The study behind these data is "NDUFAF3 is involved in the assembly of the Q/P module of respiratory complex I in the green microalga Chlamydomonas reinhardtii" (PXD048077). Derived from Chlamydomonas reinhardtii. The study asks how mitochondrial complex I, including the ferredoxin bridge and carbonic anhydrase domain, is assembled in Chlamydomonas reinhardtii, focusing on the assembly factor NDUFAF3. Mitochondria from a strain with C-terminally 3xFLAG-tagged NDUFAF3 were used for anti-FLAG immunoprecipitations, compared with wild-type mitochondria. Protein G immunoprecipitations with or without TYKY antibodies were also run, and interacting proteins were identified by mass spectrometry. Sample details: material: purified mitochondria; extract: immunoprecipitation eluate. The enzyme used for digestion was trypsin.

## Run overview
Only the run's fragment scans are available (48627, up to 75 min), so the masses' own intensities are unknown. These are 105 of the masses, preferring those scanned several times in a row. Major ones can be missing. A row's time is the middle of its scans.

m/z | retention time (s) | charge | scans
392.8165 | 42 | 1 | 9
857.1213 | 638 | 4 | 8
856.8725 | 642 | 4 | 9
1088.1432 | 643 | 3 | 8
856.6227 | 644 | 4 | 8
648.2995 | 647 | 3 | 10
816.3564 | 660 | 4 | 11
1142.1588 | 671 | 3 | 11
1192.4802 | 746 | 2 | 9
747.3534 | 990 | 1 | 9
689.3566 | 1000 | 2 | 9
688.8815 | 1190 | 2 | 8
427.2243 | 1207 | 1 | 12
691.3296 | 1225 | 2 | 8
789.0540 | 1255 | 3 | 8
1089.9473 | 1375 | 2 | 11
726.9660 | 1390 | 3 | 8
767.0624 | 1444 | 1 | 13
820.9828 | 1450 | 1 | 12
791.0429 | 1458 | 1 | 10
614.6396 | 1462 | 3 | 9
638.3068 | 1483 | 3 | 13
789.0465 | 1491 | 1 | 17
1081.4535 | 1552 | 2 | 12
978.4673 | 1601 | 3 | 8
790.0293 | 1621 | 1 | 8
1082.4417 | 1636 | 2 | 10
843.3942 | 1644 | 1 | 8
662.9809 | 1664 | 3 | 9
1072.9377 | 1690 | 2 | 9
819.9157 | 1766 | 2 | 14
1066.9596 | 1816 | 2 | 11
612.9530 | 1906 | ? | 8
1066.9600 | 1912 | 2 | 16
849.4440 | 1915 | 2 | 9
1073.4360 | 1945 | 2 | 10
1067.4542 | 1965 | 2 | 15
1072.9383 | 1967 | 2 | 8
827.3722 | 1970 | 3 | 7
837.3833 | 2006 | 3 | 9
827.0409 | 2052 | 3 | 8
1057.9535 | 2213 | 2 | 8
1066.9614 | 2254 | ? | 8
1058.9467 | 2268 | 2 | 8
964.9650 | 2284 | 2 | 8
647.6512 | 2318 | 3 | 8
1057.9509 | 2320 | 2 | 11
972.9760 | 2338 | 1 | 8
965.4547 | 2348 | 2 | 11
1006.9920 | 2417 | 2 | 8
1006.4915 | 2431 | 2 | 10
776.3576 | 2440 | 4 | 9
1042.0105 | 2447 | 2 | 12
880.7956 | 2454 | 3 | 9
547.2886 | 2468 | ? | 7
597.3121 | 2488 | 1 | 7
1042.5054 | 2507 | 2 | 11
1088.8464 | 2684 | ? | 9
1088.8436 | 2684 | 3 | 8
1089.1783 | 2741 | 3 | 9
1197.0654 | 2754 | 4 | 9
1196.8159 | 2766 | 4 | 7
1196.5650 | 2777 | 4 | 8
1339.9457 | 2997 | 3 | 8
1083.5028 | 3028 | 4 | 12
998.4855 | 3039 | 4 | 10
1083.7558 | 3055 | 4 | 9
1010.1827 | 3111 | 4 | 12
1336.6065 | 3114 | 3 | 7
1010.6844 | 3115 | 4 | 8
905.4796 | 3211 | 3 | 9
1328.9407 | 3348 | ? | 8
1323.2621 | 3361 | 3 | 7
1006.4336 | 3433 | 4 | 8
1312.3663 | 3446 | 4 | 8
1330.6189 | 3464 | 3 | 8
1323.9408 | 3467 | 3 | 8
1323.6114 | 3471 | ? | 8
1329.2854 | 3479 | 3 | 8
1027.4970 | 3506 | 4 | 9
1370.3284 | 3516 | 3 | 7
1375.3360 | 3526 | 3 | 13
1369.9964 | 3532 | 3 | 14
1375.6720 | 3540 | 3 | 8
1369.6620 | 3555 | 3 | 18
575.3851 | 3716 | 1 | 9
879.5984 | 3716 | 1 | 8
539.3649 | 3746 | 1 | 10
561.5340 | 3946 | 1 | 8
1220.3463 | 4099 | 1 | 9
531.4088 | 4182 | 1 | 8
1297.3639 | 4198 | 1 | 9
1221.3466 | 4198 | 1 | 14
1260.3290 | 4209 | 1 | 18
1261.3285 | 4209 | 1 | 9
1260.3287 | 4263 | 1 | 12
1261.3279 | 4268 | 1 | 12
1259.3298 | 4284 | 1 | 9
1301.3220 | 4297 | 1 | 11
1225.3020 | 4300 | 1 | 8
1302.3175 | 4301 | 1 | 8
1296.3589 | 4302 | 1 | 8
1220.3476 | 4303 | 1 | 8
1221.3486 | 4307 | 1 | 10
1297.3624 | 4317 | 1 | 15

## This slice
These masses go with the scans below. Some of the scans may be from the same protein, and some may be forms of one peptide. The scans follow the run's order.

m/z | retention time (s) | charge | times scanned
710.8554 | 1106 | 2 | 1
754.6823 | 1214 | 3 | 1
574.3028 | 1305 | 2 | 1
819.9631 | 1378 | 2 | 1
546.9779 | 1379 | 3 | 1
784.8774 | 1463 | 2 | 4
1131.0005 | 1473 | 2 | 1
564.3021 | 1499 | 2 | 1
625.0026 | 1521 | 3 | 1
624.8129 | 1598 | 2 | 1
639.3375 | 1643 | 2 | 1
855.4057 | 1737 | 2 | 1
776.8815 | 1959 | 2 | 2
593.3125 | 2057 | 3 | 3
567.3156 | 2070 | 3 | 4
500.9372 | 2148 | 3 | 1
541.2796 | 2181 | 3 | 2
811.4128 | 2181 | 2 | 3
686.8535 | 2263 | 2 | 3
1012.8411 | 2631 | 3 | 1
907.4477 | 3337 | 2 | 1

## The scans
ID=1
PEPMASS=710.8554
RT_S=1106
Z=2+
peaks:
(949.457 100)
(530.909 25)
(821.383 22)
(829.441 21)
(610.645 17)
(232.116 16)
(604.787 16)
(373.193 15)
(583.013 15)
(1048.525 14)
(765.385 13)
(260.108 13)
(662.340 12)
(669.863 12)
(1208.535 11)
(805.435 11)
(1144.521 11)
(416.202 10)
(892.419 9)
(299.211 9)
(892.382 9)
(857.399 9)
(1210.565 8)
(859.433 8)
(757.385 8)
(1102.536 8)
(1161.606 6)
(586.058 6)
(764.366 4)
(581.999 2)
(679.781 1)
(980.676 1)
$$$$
Peak identities:
- y8, 764.366
- y9 +G, 821.383
- y10 +A, 892.419
- y11 +G, 949.457
- y12 +V, 1048.525
- y13 +C(+57.02), 1208.535
- y13^2+, 604.787
- b3 +IVC(+57.02), 373.193
- VC(+57.02) internal, 260.108
Best match: IVC(+57.02)VGAGSAGM(+15.99)GVAR, probability 90%
Source protein: Malic enzyme (CHLRE_06g268750v5, A0A2K3DN65)

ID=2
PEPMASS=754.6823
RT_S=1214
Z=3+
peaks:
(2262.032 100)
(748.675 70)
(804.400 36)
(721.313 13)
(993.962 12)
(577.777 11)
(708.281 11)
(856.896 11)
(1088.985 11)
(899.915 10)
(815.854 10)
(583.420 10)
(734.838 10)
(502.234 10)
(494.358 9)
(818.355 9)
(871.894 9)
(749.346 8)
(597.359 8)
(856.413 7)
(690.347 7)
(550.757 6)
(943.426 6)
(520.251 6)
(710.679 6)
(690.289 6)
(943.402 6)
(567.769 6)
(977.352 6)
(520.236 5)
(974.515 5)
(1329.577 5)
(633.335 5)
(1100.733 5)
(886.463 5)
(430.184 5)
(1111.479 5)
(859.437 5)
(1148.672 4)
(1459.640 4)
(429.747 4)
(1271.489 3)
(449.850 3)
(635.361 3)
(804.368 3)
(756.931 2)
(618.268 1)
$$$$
Peak identities:
- y6, 520.251
- y7 +I, 633.335
- y8 +G, 690.347
- y10 +GG, 804.400
- y12 +GI, 974.515
- y13^2+ +C(+57.02), 567.769
- y19^2+, 856.413
- y20^2+ +S, 899.915
- y21^2+ +S, 943.426
- y22^2+ +T, 993.962
- b18^2+, 871.894
- y6-H2O, 502.234
- y18-NH3^2+, 804.368
- b7-NH3, 708.281
- b11-NH3, 1111.479
- b12-NH3, 1271.489
- b14-NH3^2+, 721.313
- prec-H2O^3+, 748.675
- prec, 2262.032
Best match: QFTSSSSMKGSC(+57.02)GIGGGIGGGSSR, probability 90%

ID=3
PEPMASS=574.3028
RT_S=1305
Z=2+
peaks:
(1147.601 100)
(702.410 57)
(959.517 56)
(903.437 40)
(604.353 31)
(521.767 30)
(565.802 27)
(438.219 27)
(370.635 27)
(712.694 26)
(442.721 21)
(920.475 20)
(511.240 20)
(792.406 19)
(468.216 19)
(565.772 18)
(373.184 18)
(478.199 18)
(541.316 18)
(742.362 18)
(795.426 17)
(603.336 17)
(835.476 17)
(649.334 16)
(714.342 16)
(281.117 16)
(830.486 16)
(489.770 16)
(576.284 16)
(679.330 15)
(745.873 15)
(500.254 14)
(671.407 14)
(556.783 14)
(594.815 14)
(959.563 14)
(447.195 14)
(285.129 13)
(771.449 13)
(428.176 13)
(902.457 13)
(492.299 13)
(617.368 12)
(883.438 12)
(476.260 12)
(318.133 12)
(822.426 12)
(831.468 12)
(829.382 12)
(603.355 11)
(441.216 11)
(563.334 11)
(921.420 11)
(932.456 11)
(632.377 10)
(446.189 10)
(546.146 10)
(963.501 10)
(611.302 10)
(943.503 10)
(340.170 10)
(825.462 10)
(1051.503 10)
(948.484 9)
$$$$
Peak identities:
- y5, 603.355
- y6 +V, 702.410
- y7 +Q, 830.486
- y8 +E, 959.517
- b3 +STE, 318.133
- b4 +Q, 446.189
- b4-H2O, 428.176
- prec-NH3^2+, 565.802
- prec, 1147.601
Best match: STEQVSEVLR, probability 90%
Source protein: FAD-binding PCMH-type domain-containing protein (CHLRE_08g370550v5, A0A2K3DH85)

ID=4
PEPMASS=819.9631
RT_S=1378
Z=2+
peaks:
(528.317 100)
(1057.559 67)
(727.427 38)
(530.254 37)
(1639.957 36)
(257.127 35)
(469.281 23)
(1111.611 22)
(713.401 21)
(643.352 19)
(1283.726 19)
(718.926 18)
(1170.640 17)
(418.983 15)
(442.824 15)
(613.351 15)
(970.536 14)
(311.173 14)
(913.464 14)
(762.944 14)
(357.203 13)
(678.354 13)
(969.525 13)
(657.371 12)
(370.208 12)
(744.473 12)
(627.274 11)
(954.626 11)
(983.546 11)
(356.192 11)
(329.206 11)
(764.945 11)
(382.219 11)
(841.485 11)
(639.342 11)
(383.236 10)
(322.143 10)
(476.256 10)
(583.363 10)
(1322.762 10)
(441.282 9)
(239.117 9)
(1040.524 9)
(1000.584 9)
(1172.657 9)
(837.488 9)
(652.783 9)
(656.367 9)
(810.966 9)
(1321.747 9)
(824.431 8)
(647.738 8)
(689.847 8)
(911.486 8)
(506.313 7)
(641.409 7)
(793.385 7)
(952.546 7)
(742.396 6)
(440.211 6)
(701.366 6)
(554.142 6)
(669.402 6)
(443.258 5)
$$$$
Peak identities:
- y5, 528.317
- y6 +Q, 656.367
- y7 +G, 713.401
- y8 +K, 841.485
- y9 +E, 970.536
- y10 +S, 1057.559
- y11 +L, 1170.640
- y12 +L, 1283.726
- y14^2+ +AV, 727.427
- y15^2+ +A, 762.944
- b3 +NAA, 257.127
- b4 +V, 356.192
- b5 +L, 469.281
- b7 +LS, 669.402
- b10 +EKG, 983.546
- b11 +Q, 1111.611
- b13 +PI, 1321.747
- y6-NH3, 639.342
- y10-NH3, 1040.524
- b3-H2O, 239.117
- a5, 441.282
- prec-H2O^2+, 810.966
Best match: NAAVLLSEKGQPIGNK, probability 99%
Source protein: 50S ribosomal protein L14 (CHLRE_12g550650v5, A8IYH4)

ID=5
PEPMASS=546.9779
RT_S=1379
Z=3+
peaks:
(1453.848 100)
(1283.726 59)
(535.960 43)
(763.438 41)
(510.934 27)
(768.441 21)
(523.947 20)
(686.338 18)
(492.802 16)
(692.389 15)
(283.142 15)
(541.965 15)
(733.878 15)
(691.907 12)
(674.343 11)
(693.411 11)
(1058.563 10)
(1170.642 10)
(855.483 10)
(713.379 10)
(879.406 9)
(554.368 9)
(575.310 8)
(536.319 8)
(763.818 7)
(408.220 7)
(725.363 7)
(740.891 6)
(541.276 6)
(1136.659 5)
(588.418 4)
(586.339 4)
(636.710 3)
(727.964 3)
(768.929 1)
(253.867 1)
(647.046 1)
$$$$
Peak identities:
- y11, 1170.642
- y12 +L, 1283.726
- y13^2+ +V, 691.907
- y14 +A, 1453.848
- GQP internal, 283.142
Best match: NAAVLLSEKGQPIGNK, probability 85%; or something unlisted, probability 15%
Source protein: 50S ribosomal protein L14 (CHLRE_12g550650v5, A8IYH4)

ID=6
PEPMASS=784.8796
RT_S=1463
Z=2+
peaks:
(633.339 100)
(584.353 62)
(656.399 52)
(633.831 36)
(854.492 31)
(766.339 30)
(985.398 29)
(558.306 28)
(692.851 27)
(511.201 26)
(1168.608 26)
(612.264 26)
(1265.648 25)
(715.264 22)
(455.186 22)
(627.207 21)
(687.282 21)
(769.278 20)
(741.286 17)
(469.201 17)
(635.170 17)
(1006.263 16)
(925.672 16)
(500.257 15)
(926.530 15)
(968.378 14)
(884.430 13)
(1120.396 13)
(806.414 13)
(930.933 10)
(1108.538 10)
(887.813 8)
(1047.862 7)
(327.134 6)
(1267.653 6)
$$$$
Peak identities:
- y5, 584.353
- y8 +AQA, 854.492
- y11 +DQA, 1168.608
- y12 +P, 1265.648
- y12^2+, 633.339
- b6, 715.264
- b9 +AQA, 985.398
- b5-NH3, 627.207
- b7-NH3, 769.278
- b9-NH3, 968.378
- a6, 687.282
- NPDQ internal, 455.186
Best match: (+42.01)-M(+15.99)NPDQAAQAAQLPR, probability 90%
Source protein: Uncharacterized protein (CHLRE_01g026600v5, A8HQ77)

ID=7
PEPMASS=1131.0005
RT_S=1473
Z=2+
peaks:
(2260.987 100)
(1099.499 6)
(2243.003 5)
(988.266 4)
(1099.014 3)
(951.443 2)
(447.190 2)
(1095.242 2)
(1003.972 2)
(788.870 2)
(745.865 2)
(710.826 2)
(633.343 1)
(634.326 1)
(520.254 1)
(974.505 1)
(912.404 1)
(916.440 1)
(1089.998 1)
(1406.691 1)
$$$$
Against scan 2, the neutral mass is about 1.04 Da lighter. The peaks in common include that scan's y6, y7 and y12.
Peak identities:
- y6, 520.254
- y7 +I, 633.343
- y12, 974.505
- y16, 1406.691
- y21^2+, 951.443
- b4, 447.190
- prec-CH4SO^2+, 1099.014
Best match: (-17.03)-QFTSSSSM(+15.99)KGSC(+57.02)GIGGGIGGGSSR, probability 90%

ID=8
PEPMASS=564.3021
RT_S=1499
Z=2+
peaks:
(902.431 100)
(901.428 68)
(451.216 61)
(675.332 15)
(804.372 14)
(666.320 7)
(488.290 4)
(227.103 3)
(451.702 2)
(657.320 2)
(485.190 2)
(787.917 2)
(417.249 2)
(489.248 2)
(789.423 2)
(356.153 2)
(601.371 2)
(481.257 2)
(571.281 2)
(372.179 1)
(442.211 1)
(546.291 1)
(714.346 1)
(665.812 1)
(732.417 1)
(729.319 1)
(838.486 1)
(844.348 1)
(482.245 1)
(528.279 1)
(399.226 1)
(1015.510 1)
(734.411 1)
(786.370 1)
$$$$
Peak identities:
- y3 +LER, 417.249
- y4 +E, 546.291
- y5 +E, 675.332
- y6 +E, 804.372
- y7 +P, 901.428
- y7^2+, 451.216
- y4-H2O, 528.279
- y5-H2O, 657.320
- y6-H2O, 786.370
- y7-H2O^2+, 442.211
- PE internal, 227.103
- EEL internal, 372.179
- PEEE internal, 485.190
Best match: LIPEEELER, probability 99%
Source protein: Malic enzyme (CHLRE_06g268750v5, A0A2K3DN65)

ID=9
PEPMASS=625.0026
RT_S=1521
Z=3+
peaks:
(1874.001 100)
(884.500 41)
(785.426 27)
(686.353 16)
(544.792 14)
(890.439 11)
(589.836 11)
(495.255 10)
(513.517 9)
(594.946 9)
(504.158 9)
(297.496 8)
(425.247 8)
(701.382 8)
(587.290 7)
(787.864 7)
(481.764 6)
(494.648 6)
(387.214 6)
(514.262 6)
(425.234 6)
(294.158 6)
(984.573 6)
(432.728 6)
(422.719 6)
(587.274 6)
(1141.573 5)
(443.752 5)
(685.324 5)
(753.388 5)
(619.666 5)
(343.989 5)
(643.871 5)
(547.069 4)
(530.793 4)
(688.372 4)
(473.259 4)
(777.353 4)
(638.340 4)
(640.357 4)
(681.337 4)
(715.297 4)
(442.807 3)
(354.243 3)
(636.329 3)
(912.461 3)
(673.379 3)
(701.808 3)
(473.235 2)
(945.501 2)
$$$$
Peak identities:
- y5, 587.290
- y6 +V, 686.353
- y7 +V, 785.426
- y8 +V, 884.500
- b7, 753.388
- b8 +H, 890.439
- b9^2+ +V, 495.255
- b10^2+ +V, 544.792
- b12^2+ +VV, 643.871
- GHV internal, 294.158
Best match: (-17.03)-QVLEKDGHVVVVNSNPR, probability 90%
Source protein: Uncharacterized protein (CHLRE_14g614950v5, A0A2K3CXL0)

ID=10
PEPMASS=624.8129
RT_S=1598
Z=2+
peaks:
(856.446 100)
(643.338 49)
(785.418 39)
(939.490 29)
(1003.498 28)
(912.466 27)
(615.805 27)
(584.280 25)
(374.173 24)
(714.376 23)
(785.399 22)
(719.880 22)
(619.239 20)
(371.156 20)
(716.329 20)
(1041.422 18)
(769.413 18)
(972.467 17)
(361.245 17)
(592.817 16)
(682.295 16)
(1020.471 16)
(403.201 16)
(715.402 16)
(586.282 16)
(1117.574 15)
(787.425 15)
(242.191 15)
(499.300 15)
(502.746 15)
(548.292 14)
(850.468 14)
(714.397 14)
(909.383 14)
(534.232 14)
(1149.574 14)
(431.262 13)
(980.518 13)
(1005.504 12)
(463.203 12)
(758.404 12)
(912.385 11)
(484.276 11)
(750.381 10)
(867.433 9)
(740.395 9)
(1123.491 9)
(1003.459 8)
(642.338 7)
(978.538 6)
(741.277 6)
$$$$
Peak identities:
- y5, 643.338
- y6 +A, 714.376
- y7 +A, 785.418
- y8 +A, 856.446
- y9 +M(+15.99), 1003.498
- b4, 463.203
- b5 +A, 534.232
- y9-CH4SO, 939.490
- prec-NH3^2+, 615.805
- LM(+15.99)AA internal, 403.201
Best match: MLM(+15.99)AAAEELPR via the M+1 peak, probability 85%; or M(+15.99)LMAAAEELPR via the M+1 peak, probability 15%
Source protein: Malic enzyme (CHLRE_06g268750v5, A0A2K3DN65)

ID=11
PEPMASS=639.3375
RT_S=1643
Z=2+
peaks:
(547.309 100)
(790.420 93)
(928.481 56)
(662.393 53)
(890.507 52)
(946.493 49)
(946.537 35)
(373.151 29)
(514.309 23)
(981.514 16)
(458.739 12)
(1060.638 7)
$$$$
Peak identities:
- y4, 514.309
- y6 +EF, 790.420
- y8 +GV, 946.493
Best match: SMLGVEFNKPR, probability 60%; or something unlisted, probability 40%
Source protein: 50S ribosomal protein L14 (CHLRE_12g550650v5, A8IYH4), if the peptide is right

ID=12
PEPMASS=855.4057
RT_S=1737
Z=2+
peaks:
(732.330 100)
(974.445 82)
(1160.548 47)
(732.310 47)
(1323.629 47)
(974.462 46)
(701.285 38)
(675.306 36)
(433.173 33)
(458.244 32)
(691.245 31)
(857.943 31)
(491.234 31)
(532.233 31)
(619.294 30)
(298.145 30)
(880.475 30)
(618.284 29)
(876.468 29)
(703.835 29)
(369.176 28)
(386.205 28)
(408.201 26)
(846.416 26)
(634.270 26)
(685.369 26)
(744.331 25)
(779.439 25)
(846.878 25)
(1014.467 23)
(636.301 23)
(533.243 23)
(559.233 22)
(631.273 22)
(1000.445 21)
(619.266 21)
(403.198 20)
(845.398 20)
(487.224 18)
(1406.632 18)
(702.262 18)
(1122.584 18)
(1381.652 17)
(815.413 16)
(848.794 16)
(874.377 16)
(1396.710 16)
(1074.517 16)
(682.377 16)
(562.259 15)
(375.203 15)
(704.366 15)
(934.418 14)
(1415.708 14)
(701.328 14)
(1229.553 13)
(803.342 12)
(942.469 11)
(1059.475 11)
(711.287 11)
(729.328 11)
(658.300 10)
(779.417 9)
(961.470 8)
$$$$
Peak identities:
- y3 +EAR, 375.203
- y6 +AGD, 618.284
- y7 +G, 675.306
- y8 +G, 732.330
- y9 +L, 845.398
- y10 +E, 974.462
- y12 +SV, 1160.548
- y13 +Y, 1323.629
- y14-H2O, 1406.632
- y14-H2O^2+, 703.835
- b4-H2O, 369.176
- b5-H2O, 532.233
- b6-H2O, 619.266
- b11-H2O, 1074.517
- prec-NH3^2+, 846.878
Best match: DVATYSVELGGAGDEAR, probability 99%
Source protein: Uncharacterized protein (CHLRE_02g108300v5, A0A2K3E2T5)

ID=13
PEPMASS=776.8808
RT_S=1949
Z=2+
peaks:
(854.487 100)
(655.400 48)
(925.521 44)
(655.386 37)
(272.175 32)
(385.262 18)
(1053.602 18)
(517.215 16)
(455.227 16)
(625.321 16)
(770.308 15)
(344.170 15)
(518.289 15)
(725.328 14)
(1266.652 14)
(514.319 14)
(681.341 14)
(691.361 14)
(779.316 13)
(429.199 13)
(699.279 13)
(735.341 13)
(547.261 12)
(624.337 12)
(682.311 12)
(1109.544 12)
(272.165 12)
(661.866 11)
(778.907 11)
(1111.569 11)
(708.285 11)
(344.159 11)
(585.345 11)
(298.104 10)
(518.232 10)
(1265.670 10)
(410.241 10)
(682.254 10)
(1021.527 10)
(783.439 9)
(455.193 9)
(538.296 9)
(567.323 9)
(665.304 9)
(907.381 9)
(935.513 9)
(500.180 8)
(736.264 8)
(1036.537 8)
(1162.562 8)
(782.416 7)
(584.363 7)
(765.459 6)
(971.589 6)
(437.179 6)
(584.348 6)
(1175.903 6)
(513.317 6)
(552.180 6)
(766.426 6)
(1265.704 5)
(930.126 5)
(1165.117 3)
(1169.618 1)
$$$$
Against scan 6, the neutral mass is about 16.00 Da lighter. Shared peaks include scan 6's y5, y8 and y12. Moved by the same mass: that scan's b6 to 699.279.
Peak identities:
- y2 +PR, 272.175
- y3 +L, 385.262
- y4 +Q, 513.317
- y5 +A, 584.348
- y6 +A, 655.386
- y7 +Q, 783.439
- y8 +A, 854.487
- y9 +A, 925.521
- y12 +PDQ, 1265.670
- b4, 500.180
- b6 +QA, 699.279
- b7 +A, 770.308
- y5-NH3, 567.323
- y7-NH3, 766.426
- y10-NH3, 1036.537
- y12-H2O^2+, 624.337
- y13-H2O^2+, 681.341
- b6-NH3, 682.254
- AQLP internal, 410.241
Best match: (+42.01)-MNPDQAAQAAQLPR, probability 99%
Source protein: Uncharacterized protein (CHLRE_01g026600v5, A8HQ77)

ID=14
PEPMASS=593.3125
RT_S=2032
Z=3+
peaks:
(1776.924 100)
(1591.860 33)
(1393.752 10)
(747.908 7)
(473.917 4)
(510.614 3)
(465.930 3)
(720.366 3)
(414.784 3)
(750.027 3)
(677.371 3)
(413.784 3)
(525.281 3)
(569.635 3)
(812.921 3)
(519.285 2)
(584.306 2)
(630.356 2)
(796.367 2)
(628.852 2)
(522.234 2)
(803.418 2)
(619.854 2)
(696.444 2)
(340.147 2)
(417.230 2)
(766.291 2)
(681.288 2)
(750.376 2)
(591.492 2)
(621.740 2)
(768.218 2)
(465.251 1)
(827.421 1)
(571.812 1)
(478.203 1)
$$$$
Peak identities:
- y7^2+, 413.784
- y11^2+, 628.852
- y12 +H, 1393.752
- y13^2+ +T, 747.908
- y14 +P, 1591.860
- y15^3+ +D, 569.635
- b5, 522.234
- y6-NH3, 696.444
- y11-H2O^2+, 619.854
Best match: ADPTHEGEDLLAVVRR, probability 90%
Source protein: Malic enzyme (CHLRE_06g268750v5, A0A2K3DN65)

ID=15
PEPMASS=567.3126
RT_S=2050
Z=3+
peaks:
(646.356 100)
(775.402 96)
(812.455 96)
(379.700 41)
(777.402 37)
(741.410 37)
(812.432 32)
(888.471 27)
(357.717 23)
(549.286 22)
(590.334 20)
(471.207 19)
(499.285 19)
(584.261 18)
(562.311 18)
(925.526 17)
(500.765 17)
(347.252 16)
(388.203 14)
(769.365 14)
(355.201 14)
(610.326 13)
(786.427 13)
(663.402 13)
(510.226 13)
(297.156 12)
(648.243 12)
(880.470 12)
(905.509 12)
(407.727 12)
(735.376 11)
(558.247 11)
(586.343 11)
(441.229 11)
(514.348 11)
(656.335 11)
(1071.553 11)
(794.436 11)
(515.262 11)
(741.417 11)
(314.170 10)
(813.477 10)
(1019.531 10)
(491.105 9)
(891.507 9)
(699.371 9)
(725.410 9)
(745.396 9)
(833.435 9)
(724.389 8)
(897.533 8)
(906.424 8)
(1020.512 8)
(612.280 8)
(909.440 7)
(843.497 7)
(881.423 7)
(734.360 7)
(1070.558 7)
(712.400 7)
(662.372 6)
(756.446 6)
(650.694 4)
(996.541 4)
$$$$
Peak identities:
- y7, 646.356
- y8 +E, 775.402
- y8^2+, 388.203
- y9 +I, 888.471
- y16^2+, 786.427
- b5, 499.285
- b7 +LE, 741.417
- b8 +A, 812.455
- b9 +I, 925.526
- b16^2+, 777.402
- y11-H2O, 1070.558
- y11-NH3, 1071.553
- y14-H2O^2+, 699.371
- b7-NH3, 724.389
- b8-H2O, 794.436
- LEA internal, 314.170
Best match: KVGDVLEAIEGGADKAK, probability 90%
Source protein: Uncharacterized protein (CHLRE_13g567600v5, A8HRZ4)

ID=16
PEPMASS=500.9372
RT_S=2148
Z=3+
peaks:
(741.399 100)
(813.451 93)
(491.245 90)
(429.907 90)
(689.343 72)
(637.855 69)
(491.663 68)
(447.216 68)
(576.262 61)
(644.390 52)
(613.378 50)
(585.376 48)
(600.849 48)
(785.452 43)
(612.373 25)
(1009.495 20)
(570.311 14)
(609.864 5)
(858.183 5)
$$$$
Peak identities:
- y5, 447.216
- y6 +E, 576.262
- y7 +I, 689.343
- b6, 612.373
Best match: KVGDVLEAIEGGADK, probability 90%
Source protein: Uncharacterized protein (CHLRE_13g567600v5, A8HRZ4)

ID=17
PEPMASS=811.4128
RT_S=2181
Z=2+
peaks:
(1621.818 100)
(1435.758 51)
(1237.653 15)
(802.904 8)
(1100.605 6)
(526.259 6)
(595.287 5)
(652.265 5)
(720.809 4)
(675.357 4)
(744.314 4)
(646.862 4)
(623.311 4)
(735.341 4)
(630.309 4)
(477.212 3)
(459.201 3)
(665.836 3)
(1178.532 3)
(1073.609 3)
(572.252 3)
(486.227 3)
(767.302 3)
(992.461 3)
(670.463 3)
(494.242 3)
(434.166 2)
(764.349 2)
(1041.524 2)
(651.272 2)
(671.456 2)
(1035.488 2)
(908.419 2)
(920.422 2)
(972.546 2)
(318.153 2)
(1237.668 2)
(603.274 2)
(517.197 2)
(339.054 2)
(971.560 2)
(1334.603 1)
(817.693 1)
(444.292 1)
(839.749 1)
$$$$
Peak identities:
- y4, 444.292
- y6 +LL, 670.463
- y9 +GED, 971.560
- y10 +E, 1100.605
- y11 +H, 1237.653
- y13 +PT, 1435.758
- b6, 651.272
- b11, 1178.532
- prec-NH3^2+, 802.904
- prec, 1621.818
Best match: ADPTHEGEDLLAVVR, probability 90%
Source protein: Malic enzyme (CHLRE_06g268750v5, A0A2K3DN65)

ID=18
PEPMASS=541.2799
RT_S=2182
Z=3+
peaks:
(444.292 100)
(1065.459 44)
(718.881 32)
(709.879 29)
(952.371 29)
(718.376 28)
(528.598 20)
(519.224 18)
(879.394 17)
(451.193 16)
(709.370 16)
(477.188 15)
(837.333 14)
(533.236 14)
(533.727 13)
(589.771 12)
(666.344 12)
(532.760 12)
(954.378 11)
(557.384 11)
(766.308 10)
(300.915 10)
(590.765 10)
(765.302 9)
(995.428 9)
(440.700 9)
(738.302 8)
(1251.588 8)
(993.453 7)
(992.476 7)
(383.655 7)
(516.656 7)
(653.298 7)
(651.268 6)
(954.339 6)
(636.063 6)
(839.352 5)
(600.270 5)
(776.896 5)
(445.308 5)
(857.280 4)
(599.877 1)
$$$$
Peak identities:
- y4, 444.292
- y5 +L, 557.384
- y13^2+, 718.376
- b6, 651.268
- b8 +GE, 837.333
- b9 +D, 952.371
- b10 +L, 1065.459
- b10^2+, 533.236
- b11^2+ +L, 589.771
- y13-H2O^2+, 709.370
- y13-NH3^2+, 709.879
- DPTH internal, 451.193
- y13^2+ M+1, 718.881
Best match: ADPTHEGEDLLAVVR, probability 90%
Source protein: Malic enzyme (CHLRE_06g268750v5, A0A2K3DN65)

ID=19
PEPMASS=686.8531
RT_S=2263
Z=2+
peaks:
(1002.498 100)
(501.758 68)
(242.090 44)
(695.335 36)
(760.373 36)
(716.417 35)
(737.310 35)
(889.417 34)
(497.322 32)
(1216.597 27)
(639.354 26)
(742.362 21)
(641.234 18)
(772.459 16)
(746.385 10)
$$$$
Peak identities:
- y8, 760.373
- y9 +E, 889.417
- y10 +L, 1002.498
- y10^2+, 501.758
- y12 +DV, 1216.597
- y8-H2O, 742.362
Best match: VGDVLEAIEGGADK, probability 90%
Source protein: Uncharacterized protein (CHLRE_13g567600v5, A8HRZ4)

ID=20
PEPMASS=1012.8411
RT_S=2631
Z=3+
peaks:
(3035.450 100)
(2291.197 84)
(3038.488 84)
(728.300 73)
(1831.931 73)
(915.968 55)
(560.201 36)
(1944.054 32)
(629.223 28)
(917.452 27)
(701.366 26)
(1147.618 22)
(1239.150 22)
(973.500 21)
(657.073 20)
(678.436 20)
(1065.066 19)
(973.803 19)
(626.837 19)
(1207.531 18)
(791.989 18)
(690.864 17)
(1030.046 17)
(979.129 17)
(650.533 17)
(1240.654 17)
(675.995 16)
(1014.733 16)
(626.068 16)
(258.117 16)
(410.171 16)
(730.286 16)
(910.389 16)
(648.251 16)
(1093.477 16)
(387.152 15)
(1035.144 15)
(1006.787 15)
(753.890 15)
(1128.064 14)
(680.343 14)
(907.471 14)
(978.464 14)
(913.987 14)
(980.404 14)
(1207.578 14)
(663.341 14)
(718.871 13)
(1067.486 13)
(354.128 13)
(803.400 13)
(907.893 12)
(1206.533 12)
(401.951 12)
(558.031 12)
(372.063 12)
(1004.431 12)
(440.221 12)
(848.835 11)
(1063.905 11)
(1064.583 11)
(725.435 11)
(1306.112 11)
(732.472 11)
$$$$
Peak identities:
- y12^2+, 690.864
- y16^2+, 915.968
- y19^2+ +ALI, 1064.583
- y20 +Y, 2291.197
- y22^2+ +SV, 1239.150
- b4, 560.201
- b8, 980.404
- b9 +L, 1093.477
- b5-H2O, 629.223
- b6-H2O, 728.300
- QEE internal, 387.152
Best match: (+42.01)-MQEESVYALIPQPQEVPQRPAMHTSK, probability 90%
Source protein: Uncharacterized protein (CHLRE_09g393954v5, A8J098)

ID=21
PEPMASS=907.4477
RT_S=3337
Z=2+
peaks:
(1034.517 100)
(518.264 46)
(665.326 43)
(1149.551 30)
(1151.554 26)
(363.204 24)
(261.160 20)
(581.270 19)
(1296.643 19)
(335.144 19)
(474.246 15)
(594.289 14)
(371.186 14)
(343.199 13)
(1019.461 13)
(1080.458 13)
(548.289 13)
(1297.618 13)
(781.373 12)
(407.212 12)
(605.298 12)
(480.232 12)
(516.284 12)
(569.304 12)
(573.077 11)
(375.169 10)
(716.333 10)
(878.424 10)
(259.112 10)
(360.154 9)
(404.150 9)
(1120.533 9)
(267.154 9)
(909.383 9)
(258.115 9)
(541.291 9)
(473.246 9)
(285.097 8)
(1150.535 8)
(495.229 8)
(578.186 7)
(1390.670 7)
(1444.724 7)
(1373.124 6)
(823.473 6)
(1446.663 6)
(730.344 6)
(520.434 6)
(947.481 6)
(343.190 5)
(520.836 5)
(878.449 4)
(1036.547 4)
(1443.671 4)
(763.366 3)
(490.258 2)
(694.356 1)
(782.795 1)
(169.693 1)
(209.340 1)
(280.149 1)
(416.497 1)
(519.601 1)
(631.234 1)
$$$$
Peak identities:
- y3 +TMR, 407.212
- y5 +SS, 581.270
- y6 +L, 694.356
- y10, 1034.517
- y11 +D, 1149.551
- y12 +F, 1296.643
- y13 +F, 1443.671
- b4, 371.186
- b5 +F, 518.264
- b6 +F, 665.326
- b11, 1120.533
- a4, 343.199
- FDP internal, 360.154
Best match: DAALFFDPAATLSSTMR, probability 90%
Source protein: Uncharacterized protein (CHLRE_14g614950v5, A0A2K3CXL0)

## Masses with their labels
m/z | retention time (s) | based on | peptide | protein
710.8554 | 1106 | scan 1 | IVC(+57.02)VGAGSAGM(+15.99)GVAR | Malic enzyme (A0A2K3DN65)
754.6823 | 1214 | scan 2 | QFTSSSSMKGSC(+57.02)GIGGGIGGGSSR | -
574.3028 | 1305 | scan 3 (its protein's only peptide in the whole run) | STEQVSEVLR | FAD-binding PCMH-type domain-containing protein (A0A2K3DH85) (rests on one peptide)
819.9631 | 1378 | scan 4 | NAAVLLSEKGQPIGNK | 50S ribosomal protein L14 (A8IYH4)
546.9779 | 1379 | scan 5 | NAAVLLSEKGQPIGNK | 50S ribosomal protein L14 (A8IYH4)
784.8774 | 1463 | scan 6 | (+42.01)-M(+15.99)NPDQAAQAAQLPR | Uncharacterized protein (A8HQ77)
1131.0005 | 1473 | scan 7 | (-17.03)-QFTSSSSM(+15.99)KGSC(+57.02)GIGGGIGGGSSR | -
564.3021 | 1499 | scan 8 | LIPEEELER | Malic enzyme (A0A2K3DN65)
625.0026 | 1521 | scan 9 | (-17.03)-QVLEKDGHVVVVNSNPR | Uncharacterized protein (A0A2K3CXL0)
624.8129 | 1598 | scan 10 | MLM(+15.99)AAAEELPR via the M+1 peak (site uncertain) | Malic enzyme (A0A2K3DN65)
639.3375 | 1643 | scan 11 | SMLGVEFNKPR (uncertain) | 50S ribosomal protein L14 (A8IYH4), if the peptide is right
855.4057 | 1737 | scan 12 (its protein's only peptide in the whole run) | DVATYSVELGGAGDEAR | Uncharacterized protein (A0A2K3E2T5) (rests on one peptide)
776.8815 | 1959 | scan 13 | (+42.01)-MNPDQAAQAAQLPR | Uncharacterized protein (A8HQ77)
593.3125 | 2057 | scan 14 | ADPTHEGEDLLAVVRR | Malic enzyme (A0A2K3DN65)
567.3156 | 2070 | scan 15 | KVGDVLEAIEGGADKAK | Uncharacterized protein (A8HRZ4)
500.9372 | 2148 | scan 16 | KVGDVLEAIEGGADK | Uncharacterized protein (A8HRZ4)
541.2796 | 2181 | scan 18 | ADPTHEGEDLLAVVR | Malic enzyme (A0A2K3DN65)
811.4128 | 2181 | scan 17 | ADPTHEGEDLLAVVR | Malic enzyme (A0A2K3DN65)
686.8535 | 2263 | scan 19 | VGDVLEAIEGGADK | Uncharacterized protein (A8HRZ4)
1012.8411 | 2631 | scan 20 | (+42.01)-MQEESVYALIPQPQEVPQRPAMHTSK | Uncharacterized protein (A8J098)
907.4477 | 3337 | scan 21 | DAALFFDPAATLSSTMR | Uncharacterized protein (A0A2K3CXL0)

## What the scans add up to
- Scans 1, 8, 10, 14, 17 and 18: 5 peptides of Malic enzyme (CHLRE_06g268750v5, A0A2K3DN65). These scans cover residues 362-376, 423-438 and 547-566 of its 637 residues.
- Scans 9 and 21: 2 peptides of Uncharacterized protein (CHLRE_14g614950v5, A0A2K3CXL0). These scans cover residues 176-192 and 199-215 of its 530 residues.
- Scans 15, 16 and 19: 3 peptides of Uncharacterized protein (CHLRE_13g567600v5, A8HRZ4). These scans cover residues 156-172 of its 175 residues.